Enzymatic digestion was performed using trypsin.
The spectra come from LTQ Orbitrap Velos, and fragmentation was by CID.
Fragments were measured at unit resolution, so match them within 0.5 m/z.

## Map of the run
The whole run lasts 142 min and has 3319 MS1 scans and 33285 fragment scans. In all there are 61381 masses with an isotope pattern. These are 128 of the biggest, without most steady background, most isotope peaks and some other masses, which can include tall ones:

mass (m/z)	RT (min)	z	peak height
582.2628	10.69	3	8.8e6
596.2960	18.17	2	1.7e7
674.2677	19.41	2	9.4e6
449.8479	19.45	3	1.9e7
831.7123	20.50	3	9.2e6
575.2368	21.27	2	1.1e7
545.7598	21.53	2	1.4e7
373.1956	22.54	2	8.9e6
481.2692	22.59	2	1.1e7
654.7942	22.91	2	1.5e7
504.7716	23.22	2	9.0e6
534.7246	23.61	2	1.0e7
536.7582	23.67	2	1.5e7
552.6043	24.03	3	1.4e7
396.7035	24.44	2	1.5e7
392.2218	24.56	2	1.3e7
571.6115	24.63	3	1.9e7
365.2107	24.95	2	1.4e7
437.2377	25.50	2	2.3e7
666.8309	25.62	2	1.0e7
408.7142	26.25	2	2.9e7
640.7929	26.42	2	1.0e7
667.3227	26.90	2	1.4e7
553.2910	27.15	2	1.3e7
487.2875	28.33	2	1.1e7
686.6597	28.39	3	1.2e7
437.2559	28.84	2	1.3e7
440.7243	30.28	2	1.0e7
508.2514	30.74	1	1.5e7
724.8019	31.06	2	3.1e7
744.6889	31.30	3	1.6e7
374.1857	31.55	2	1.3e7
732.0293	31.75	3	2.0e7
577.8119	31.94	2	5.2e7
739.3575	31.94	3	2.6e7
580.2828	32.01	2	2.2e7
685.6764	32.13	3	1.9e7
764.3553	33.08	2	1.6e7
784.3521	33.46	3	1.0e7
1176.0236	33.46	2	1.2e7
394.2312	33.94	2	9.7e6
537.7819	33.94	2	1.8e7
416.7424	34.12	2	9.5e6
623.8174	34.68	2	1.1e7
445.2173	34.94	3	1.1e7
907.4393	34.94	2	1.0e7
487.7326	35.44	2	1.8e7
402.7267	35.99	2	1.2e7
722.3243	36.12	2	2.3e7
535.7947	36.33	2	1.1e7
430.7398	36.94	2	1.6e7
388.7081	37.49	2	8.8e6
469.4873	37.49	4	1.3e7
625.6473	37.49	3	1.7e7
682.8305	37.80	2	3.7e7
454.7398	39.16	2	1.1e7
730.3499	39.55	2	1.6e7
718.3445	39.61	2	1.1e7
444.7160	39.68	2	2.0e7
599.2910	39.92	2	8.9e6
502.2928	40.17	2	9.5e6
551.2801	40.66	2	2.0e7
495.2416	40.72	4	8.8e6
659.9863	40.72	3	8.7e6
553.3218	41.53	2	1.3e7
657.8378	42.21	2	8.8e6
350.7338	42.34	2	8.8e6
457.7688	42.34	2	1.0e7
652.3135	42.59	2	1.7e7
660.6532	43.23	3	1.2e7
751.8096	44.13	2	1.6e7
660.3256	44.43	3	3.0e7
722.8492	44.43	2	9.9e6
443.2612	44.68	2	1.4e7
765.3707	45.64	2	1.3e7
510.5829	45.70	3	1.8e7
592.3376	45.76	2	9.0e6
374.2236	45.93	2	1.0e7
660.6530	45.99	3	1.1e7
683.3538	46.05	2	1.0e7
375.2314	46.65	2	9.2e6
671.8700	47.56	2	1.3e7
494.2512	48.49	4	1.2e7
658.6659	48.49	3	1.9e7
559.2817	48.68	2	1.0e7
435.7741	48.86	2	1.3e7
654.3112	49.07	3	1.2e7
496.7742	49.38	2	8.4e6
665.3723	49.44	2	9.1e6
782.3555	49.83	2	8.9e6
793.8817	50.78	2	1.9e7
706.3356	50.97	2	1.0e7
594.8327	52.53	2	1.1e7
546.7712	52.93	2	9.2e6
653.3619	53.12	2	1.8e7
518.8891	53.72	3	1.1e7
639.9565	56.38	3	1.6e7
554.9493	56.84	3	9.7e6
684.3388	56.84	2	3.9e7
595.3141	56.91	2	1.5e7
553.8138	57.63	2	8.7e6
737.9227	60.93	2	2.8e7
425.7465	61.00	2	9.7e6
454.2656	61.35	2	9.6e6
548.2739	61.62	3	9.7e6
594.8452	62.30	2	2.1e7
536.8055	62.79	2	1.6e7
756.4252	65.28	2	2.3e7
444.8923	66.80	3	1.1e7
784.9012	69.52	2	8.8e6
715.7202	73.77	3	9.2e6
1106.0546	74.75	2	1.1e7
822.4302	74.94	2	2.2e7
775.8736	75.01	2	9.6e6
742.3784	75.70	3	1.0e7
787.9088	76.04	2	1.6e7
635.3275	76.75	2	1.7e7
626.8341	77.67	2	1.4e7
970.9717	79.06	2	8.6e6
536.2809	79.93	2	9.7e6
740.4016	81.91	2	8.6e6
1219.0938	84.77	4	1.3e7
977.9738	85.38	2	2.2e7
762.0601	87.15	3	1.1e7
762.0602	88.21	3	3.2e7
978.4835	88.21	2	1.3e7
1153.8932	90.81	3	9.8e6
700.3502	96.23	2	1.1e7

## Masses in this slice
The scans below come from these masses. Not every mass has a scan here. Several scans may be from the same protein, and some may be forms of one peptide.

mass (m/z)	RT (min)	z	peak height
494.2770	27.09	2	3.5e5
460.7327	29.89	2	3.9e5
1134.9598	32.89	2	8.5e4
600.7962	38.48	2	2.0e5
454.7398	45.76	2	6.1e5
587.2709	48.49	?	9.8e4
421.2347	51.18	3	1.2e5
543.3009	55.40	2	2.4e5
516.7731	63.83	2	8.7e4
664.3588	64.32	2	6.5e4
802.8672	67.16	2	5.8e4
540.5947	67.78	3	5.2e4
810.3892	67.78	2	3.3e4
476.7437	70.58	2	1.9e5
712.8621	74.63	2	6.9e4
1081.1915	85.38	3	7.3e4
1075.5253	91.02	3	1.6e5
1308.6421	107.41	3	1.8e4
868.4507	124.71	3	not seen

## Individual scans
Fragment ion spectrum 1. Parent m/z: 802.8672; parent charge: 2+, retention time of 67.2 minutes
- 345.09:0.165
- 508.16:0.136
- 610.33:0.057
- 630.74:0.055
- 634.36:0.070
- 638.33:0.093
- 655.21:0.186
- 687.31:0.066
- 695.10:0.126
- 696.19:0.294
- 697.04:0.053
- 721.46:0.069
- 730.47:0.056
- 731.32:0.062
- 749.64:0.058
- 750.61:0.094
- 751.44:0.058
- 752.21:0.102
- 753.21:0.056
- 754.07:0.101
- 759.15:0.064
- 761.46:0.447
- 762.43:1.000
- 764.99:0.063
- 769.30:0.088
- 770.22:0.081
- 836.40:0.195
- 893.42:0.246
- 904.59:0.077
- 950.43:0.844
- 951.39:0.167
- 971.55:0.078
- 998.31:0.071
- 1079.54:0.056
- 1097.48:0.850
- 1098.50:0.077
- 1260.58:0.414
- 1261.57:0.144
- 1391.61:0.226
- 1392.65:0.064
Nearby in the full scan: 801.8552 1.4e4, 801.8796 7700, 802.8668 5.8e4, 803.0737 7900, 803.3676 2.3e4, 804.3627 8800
Peak annotations: 634.36 [y6]; 721.46 [y7]; 836.40 [y8]; 893.42 [y9]; 950.43 [y10]; 1097.48 [y11]; 1260.58 [y12]; 630.74 [y12++]; 1391.61 [y13]; 696.19 [y13++]; 345.09 [b3]; 508.16 [b4]; 655.21 [b5]; 769.30 [b7]; 971.55 [b9]; 1079.54 [y11-H2O]; 687.31 [y13-H2O++]; 638.33 [b5-NH3]; 752.21 [b7-NH3]; 753.21 [b7-NH3 13C]; 951.39 [y10 13C]; 1098.50 [y11 13C]; 1261.57 [y12 13C]; 1392.65 [y13 13C]
Proposed sequence: NVMYFGGN(deam)SDASTIK
P(correct): 98%

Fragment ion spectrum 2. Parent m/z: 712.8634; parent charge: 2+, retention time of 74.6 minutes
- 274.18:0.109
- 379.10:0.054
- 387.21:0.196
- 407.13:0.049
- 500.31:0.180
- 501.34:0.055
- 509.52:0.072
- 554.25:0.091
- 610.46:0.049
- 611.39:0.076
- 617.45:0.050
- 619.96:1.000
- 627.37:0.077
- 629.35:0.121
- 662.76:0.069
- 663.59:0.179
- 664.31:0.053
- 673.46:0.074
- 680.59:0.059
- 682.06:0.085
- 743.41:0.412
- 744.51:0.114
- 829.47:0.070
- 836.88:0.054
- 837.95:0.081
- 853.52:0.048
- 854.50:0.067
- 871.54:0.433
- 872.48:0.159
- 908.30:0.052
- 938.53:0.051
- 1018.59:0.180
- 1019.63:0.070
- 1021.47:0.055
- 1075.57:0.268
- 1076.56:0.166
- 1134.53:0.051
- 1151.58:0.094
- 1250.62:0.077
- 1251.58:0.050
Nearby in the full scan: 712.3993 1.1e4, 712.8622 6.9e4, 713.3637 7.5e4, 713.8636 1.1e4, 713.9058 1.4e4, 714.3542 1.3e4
Peak annotations: 274.18 [y2]; 387.21 [y3]; 500.31 [y4]; 629.35 [y5]; 743.41 [y6]; 871.54 [y7]; 1018.59 [y8]; 1075.57 [y9]; 619.96 [y10++]; 407.13 [b4]; 554.25 [b5]; 1151.58 [b10]; 1250.62 [b11]; 611.39 [y5-H2O]; 853.52 [y7-H2O]; 854.50 [y7-NH3]; 664.31 [b6-H2O]; 908.30 [b8-NH3]; 1021.47 [b9-NH3]; 1134.53 [b10-NH3]; 379.10 [a4]; 501.34 [y4 13C]; 744.51 [y6 13C]; 872.48 [y7 13C]; 1019.63 [y8 13C]; 1076.56 [y9 13C]; 1251.58 [b11 13C]
Proposed sequence: GEYGFQNELIVR
P(correct): 99%

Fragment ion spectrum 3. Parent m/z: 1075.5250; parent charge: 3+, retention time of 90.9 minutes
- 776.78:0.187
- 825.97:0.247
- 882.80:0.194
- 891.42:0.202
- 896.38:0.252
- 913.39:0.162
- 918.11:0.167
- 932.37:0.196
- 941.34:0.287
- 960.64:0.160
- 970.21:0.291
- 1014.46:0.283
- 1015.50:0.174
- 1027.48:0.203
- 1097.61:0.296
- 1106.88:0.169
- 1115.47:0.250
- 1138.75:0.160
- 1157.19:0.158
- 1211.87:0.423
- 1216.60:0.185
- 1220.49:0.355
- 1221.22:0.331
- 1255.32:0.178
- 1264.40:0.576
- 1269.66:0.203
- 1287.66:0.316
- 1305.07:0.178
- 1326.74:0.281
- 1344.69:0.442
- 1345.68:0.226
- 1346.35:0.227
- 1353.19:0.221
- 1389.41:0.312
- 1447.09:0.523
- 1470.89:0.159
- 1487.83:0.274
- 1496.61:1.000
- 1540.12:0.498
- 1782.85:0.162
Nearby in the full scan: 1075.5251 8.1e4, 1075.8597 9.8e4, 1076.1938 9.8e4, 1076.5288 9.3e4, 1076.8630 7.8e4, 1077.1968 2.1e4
Peak annotations: 913.39 [y8]; 1014.46 [y9]; 1115.47 [y10]; 1216.60 [y11]; 1287.66 [y12]; 1344.69 [y13]; 1305.07 [y25++]; 891.42 [b17++]; 1220.49 [b24++]; 1264.40 [b25++]; 1389.41 [b27++]; 1447.09 [b28++]; 1496.61 [b29++]; 1540.12 [b30++]; 896.38 [y8-NH3]; 1269.66 [y12-H2O]; 825.97 [b16-H2O++]; 960.64 [b19-H2O++]; 1211.87 [b24-H2O++]; 1255.32 [b25-H2O++]; 941.34 [b9 or b18++]; 1015.50 [y9 13C]
Proposed sequence: GC(cam)PAVMPIDHVYGTLGIVGATTTQSYSDVSK
P(correct): 99%

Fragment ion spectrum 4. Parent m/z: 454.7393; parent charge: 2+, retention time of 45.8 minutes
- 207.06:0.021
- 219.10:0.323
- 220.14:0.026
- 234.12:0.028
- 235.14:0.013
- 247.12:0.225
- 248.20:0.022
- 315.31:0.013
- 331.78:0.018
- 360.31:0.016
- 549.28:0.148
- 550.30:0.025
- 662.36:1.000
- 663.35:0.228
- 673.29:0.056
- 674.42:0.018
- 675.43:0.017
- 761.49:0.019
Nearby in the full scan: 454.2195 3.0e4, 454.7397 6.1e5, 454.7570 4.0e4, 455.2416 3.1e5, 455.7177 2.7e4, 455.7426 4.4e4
Peak annotations: 248.20 [y2]; 549.28 [y5]; 662.36 [y6]; 247.12 [b2]; 219.10 [a2]; 550.30 [y5 13C]; 663.35 [y6 13C]
Proposed sequence: FVIADDTK
P(correct): 99%

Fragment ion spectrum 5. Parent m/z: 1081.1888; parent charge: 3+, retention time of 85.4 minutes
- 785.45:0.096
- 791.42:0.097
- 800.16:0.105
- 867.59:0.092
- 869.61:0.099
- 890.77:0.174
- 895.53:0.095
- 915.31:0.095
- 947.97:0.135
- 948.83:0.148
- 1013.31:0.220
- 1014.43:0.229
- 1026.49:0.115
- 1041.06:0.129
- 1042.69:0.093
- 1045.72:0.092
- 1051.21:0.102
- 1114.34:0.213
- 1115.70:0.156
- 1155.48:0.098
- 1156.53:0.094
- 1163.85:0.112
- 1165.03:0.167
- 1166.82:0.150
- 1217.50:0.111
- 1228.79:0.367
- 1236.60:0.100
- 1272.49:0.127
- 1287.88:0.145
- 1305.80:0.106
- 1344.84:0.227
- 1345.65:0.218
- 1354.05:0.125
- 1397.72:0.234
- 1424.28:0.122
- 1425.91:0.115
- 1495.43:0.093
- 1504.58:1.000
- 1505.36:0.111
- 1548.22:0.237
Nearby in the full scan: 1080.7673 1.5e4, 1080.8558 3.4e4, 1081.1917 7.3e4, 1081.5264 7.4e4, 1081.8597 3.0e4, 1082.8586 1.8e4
Peak annotations: 785.45 [y7]; 1115.70 [y10]; 1287.88 [y12]; 1344.84 [y13]; 1013.31 [b20++]; 1114.34 [b22++]; 1165.03 [b23++]; 1228.79 [b24++]; 1272.49 [b25++]; 1354.05 [b26++]; 1504.58 [b29++]; 1548.22 [b30++]; 895.53 [y8-H2O]; 1425.91 [y14-H2O]; 890.77 [b17-H2O++]; 1495.43 [b29-H2O++]; 1345.65 [y13 13C]
Proposed sequence: GC(cam)PAVM(ox)PIDHVYGTLGIVGATTTQSYSDVSK picked at isotope +1
P(correct): 30%
Other possibilities: GC(cam)PAVM(ox)PIDHVYGTLGIVGATTTQ(deam)SYSDVSK (prob. 10%); something unlisted (prob. 60%)
Either deamidation, or the instrument picked a heavier isotope.

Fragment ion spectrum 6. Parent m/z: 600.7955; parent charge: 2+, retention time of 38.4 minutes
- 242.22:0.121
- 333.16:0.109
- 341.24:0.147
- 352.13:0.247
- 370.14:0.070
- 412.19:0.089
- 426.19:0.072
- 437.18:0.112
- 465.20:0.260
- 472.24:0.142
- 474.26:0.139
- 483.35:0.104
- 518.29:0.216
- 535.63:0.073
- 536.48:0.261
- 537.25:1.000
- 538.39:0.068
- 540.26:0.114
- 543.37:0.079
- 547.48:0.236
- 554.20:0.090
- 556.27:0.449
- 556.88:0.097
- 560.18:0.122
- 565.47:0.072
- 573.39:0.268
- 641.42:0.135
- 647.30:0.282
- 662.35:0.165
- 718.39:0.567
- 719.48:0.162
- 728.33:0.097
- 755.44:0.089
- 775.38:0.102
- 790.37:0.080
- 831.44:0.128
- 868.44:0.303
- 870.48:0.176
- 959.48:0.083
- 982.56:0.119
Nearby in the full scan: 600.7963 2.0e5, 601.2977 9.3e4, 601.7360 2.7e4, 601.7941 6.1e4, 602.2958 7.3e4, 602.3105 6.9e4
Peak annotations: 333.16 [y3]; 560.18 [y5]; 718.39 [y7]; 775.38 [y8]; 959.48 [y10]; 242.22 [b2]; 426.19 [b4]; 483.35 [b5]; 540.26 [b6]; 641.42 [b7]; 755.44 [b8]; 868.44 [b9]; 982.56 [b10]; 543.37 [y5-NH3]; 465.20 [b5-H2O]; 719.48 [y7 13C]
Proposed sequence: IQPSGGTNINEA
P(correct): 99%

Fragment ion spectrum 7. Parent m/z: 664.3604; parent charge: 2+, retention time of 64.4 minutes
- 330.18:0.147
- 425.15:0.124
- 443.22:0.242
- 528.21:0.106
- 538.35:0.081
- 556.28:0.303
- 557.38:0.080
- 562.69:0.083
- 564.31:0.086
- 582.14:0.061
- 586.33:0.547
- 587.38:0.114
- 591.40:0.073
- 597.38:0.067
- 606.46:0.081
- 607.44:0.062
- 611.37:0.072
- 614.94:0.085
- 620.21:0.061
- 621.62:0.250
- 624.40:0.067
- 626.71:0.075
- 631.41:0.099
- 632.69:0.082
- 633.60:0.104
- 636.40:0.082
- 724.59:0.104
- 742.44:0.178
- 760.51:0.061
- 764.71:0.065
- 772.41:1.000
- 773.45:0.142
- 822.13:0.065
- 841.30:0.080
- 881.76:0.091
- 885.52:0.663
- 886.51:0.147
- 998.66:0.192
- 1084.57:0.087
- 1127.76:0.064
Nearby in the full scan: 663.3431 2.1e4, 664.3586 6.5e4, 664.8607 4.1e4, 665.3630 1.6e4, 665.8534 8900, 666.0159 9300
Peak annotations: 556.28 [y5]; 772.41 [y7]; 885.52 [y8]; 998.66 [y9]; 1127.76 [y10]; 564.31 [y10++]; 330.18 [b3]; 425.15 [b4-H2O or y4-H2O]; 443.22 [y4 or b4]; 538.35 [b5-H2O or y5-H2O]; 557.38 [y5 13C]; 773.45 [y7 13C]; 886.51 [y8 13C]
Proposed sequence: LSEILESLGNPR
P(correct): 85%
Other possibilities: something unlisted (prob. 15%)

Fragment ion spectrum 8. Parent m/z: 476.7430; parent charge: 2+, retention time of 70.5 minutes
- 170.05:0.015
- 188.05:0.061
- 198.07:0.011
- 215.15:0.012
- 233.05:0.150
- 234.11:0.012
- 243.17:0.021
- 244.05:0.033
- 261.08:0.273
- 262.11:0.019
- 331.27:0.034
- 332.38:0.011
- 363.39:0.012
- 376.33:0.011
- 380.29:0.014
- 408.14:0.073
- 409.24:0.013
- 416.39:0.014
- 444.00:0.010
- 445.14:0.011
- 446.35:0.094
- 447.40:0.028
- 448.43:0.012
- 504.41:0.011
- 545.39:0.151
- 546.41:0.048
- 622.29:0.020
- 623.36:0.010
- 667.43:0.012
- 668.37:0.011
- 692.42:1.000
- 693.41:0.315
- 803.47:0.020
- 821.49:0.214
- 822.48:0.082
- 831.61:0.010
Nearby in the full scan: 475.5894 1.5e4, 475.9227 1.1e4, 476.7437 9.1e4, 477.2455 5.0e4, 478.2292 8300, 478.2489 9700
Peak annotations: 331.27 [y3]; 446.35 [y4]; 692.42 [y6]; 261.08 [b2]; 243.17 [b2-H2O]; 244.05 [b2-NH3]; 233.05 [a2]; 447.40 [y4 13C]; 693.41 [y6 13C]
Proposed sequence: M(ox)LVFDPSK
P(correct): 85%
Other possibilities: M(ox)LFVDPSK (prob. 5%)
The peaks leave doubt about the order of one residue pair.

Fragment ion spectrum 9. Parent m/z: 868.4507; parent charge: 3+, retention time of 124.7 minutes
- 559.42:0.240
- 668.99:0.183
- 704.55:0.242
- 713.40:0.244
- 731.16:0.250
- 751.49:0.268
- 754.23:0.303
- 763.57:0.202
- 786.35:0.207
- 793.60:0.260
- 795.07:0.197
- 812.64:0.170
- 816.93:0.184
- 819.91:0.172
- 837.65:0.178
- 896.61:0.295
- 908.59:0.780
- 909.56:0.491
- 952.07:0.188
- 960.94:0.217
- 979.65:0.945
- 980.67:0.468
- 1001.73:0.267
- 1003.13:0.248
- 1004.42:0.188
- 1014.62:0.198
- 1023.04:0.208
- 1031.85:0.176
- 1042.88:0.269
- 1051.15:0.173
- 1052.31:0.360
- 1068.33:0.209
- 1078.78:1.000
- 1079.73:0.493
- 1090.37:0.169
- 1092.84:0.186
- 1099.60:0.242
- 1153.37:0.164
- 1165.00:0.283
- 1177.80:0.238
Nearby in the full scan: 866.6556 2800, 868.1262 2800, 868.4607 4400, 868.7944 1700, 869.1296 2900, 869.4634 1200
Peak annotations: 559.42 [y5]; 793.60 [y7]; 908.59 [y8]; 979.65 [y9]; 1078.78 [y10]; 1177.80 [y11]; 704.55 [y13++]; 763.57 [b13++]; 1023.04 [b18++]; 1165.00 [b21++ or y21-H2O++]; 909.56 [y8 13C]; 980.67 [y9 13C]; 1079.73 [y10 13C]
Proposed sequence: Q(deam)KPQITEEQLETVVADFSGLLEK
P(correct): 40%
Other possibilities: QKPQ(deam)ITEEQLETVVADFSGLLEK (prob. 25%); QKPQITEEQ(deam)LETVVADFSGLLEK (prob. 10%); QKPQITEEQLETVVADFSGLLEK picked at isotope +1 (prob. 5%); something unlisted (prob. 20%)

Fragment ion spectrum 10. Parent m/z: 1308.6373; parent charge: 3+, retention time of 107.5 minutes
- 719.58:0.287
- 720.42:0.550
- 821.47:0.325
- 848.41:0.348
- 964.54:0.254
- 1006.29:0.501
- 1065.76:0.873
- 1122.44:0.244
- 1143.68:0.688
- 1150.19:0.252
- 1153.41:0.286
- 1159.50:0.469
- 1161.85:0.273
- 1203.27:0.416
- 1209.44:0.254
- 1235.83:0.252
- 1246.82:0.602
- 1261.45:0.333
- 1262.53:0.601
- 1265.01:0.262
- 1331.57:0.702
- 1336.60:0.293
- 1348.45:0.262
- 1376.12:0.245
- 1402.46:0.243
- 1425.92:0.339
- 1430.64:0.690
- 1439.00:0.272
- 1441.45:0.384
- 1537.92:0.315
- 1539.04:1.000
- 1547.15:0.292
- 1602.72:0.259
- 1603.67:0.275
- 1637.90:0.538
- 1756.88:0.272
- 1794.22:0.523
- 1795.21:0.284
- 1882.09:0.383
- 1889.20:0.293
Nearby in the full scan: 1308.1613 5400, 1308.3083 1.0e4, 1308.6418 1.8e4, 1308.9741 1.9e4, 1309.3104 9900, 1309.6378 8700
Peak annotations: 719.58 [y6]; 848.41 [y7]; 1430.64 [y13]; 1065.76 [y20++]; 1143.68 [y22++]; 1331.57 [y25++]; 1402.46 [y27++]; 1262.53 [b13]; 1425.92 [b14]; 1794.22 [b18]; 1602.72 [b32++]; 1756.88 [b35-H2O++]; 964.54 [y18++ or a10]; 1795.21 [b18 13C]
Proposed sequence: ALC(cam)GFTEAAAQAAYLVGVSDPNSQAGQQGLVEPTQFAR picked at isotope +1
P(correct): 85%
Other possibilities: something unlisted (prob. 15%)

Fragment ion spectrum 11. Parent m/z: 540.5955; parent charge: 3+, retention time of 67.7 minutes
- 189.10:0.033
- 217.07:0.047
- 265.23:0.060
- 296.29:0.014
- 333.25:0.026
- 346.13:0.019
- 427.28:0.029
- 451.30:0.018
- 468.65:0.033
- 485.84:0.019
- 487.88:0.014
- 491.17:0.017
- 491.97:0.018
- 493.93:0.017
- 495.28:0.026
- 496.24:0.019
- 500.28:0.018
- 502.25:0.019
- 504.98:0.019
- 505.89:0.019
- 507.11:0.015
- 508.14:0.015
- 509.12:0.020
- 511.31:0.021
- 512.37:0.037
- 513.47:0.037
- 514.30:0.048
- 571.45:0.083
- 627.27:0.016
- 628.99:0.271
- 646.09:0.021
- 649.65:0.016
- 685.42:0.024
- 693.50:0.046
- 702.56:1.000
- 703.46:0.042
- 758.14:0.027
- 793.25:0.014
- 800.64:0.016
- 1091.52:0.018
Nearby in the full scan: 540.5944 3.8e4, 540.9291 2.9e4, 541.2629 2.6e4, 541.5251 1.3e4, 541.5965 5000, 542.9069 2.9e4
Peak annotations: 333.25 [y3]; 265.23 [y5++]; 685.42 [y7]; 571.45 [y11++]; 628.99 [y12++]; 702.56 [y13++]; 511.31 [y5-H2O]; 512.37 [y5-NH3]; 693.50 [y13-H2O++]; 189.10 [a2]
Proposed sequence: DTFDGHFDGVPVVSK
P(correct): 99%

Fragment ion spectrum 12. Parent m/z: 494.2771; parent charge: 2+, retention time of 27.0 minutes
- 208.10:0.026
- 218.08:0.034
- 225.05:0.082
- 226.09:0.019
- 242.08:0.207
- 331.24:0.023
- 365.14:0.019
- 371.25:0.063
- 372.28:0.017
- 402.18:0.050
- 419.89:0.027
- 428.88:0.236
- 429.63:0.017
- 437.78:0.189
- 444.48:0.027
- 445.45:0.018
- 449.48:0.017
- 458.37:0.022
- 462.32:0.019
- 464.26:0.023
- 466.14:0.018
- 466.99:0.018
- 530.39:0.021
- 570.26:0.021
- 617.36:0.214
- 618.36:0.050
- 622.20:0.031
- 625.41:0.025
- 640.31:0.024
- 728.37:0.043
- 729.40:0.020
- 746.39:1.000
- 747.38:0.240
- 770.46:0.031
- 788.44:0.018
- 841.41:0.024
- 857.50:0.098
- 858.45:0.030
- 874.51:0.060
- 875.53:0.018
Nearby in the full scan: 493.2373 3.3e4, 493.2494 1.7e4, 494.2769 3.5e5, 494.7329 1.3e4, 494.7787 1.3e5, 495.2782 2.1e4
Peak annotations: 218.08 [y2]; 331.24 [y3]; 402.18 [y4]; 530.39 [y5]; 617.36 [y6]; 746.39 [y7]; 874.51 [y8]; 437.78 [y8++]; 242.08 [b2]; 371.25 [b3]; 458.37 [b4]; 770.46 [b7]; 841.41 [b8]; 728.37 [y7-H2O]; 857.50 [y8-NH3]; 428.88 [y8-H2O++]; 225.05 [b2-NH3]; 640.31 [b6-NH3]; 372.28 [b3 13C]; 618.36 [y6 13C]; 747.38 [y7 13C]; 858.45 [y8-NH3 13C]; 875.53 [y8 13C]
Proposed sequence: IQESQALAK
P(correct): 99%

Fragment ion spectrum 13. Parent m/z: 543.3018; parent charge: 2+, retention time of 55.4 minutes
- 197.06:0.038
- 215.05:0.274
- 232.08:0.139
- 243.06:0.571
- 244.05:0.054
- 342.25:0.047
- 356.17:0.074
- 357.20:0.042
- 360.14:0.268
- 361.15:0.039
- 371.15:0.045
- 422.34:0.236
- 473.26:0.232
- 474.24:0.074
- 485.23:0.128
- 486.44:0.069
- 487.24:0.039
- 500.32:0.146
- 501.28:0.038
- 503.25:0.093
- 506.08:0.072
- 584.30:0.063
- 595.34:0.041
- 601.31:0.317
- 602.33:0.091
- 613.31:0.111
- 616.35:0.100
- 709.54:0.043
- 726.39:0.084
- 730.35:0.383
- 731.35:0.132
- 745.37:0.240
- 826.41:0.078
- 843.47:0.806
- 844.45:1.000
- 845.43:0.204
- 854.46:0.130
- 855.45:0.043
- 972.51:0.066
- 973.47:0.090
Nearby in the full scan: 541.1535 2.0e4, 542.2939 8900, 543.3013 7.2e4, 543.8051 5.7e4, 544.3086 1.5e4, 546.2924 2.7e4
Peak annotations: 232.08 [y2]; 730.35 [y7]; 843.47 [y8]; 422.34 [y8++]; 243.06 [b2]; 356.17 [b3]; 854.46 [b8]; 215.05 [a2 or y2-NH3]; 731.35 [y7 13C]; 855.45 [b8 13C]
Proposed sequence: ELLDVGNIGR
P(correct): 30%
Other possibilities: something unlisted (prob. 70%)

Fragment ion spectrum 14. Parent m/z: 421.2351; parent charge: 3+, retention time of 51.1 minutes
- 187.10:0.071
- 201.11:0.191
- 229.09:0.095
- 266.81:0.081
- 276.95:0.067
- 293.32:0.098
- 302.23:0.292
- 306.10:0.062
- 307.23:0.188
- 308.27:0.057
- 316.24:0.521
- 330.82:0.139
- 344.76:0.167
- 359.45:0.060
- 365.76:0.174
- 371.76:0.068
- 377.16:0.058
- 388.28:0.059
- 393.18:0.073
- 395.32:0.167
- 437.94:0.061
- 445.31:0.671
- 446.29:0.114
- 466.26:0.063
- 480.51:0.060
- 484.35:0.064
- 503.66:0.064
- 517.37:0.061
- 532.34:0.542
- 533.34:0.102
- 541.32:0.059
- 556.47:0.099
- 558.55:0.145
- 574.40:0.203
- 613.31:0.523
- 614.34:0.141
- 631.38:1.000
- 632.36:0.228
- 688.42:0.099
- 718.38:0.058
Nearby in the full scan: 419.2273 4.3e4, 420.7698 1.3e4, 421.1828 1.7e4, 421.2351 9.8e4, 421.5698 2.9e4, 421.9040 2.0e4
Peak annotations: 574.40 [y5]; 718.38 [y7]; 395.32 [y8++]; 688.42 [b7]; 344.76 [b7++]; 480.51 [b10++]; 556.47 [y5-H2O]; 613.31 [b6-H2O]; 445.31 [a4]; 316.24 [y6++ or b6++]; 558.55 [b11++ or y11-H2O++]; 631.38 [y6 or b6]; 614.34 [b6-H2O 13C]
Proposed sequence: KESQASGATVRK
P(correct): 99%

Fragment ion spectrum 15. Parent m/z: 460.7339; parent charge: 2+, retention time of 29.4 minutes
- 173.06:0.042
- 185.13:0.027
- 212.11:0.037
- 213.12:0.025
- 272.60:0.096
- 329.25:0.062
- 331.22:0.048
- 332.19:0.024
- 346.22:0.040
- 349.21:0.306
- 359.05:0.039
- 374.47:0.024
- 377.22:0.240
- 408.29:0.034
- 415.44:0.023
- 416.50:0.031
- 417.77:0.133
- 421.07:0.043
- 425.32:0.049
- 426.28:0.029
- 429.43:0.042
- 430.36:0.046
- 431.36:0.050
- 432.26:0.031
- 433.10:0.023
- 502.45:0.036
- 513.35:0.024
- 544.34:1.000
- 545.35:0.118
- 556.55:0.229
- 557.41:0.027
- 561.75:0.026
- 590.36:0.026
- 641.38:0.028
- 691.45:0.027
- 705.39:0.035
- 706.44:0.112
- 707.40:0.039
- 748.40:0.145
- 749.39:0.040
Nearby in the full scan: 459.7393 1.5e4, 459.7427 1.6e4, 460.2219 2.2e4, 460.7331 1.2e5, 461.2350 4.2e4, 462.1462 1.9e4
Peak annotations: 431.36 [y3]; 544.34 [y4]; 272.60 [y4++]; 691.45 [y5]; 377.22 [b3]; 212.11 [b2-H2O]; 359.05 [b3-H2O]; 349.21 [a3]; 590.36 [a5]; 545.35 [y4 13C]
Proposed sequence: DNFLQQR
P(correct): 40%
Other possibilities: something unlisted (prob. 60%)

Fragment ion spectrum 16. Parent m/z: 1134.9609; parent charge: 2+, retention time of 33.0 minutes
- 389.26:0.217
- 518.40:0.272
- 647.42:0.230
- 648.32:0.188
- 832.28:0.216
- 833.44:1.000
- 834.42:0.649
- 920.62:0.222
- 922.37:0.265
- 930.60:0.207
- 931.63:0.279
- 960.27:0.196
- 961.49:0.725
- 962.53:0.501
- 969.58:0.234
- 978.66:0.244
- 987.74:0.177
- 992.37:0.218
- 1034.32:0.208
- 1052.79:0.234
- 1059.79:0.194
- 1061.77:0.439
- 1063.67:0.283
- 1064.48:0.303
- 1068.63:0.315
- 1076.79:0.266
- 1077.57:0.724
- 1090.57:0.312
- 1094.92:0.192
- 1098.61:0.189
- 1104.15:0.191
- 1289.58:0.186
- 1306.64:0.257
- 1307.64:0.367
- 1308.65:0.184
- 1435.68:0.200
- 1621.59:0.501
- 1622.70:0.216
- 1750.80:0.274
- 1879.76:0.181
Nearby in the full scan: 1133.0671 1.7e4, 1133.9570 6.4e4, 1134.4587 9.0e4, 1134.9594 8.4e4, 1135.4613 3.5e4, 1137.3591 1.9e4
Peak annotations: 518.40 [y4]; 647.42 [y5]; 961.49 [y8]; 1076.79 [y9]; 1307.64 [y11]; 1622.70 [b15]; 1289.58 [y11-H2O]; 389.26 [y3 or b4-NH3]; 833.44 [y7 or b8]; 1308.65 [y11 13C]
Proposed sequence: CSQSENPSECQDKGEEELEK
P(correct): 90%

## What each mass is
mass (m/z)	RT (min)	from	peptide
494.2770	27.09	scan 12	IQESQALAK
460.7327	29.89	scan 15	DNFLQQR (only a guess)
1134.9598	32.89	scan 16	CSQSENPSECQDKGEEELEK
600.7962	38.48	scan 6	IQPSGGTNINEA
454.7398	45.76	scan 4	FVIADDTK
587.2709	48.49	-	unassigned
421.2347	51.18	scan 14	KESQASGATVRK
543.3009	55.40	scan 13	ELLDVGNIGR (only a guess)
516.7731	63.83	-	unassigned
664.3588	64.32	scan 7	LSEILESLGNPR
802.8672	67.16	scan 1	NVMYFGGN(deam)SDASTIK
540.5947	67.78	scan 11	DTFDGHFDGVPVVSK
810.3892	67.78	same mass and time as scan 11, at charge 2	DTFDGHFDGVPVVSK
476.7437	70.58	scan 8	M(ox)LVFDPSK
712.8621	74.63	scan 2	GEYGFQNELIVR
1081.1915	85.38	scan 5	GC(cam)PAVM(ox)PIDHVYGTLGIVGATTTQSYSDVSK picked at isotope +1 (only a guess)
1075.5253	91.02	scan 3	GC(cam)PAVMPIDHVYGTLGIVGATTTQSYSDVSK
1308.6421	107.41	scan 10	ALC(cam)GFTEAAAQAAYLVGVSDPNSQAGQQGLVEPTQFAR picked at isotope +1
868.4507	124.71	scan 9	Q(deam)KPQITEEQLETVVADFSGLLEK (modification uncertain)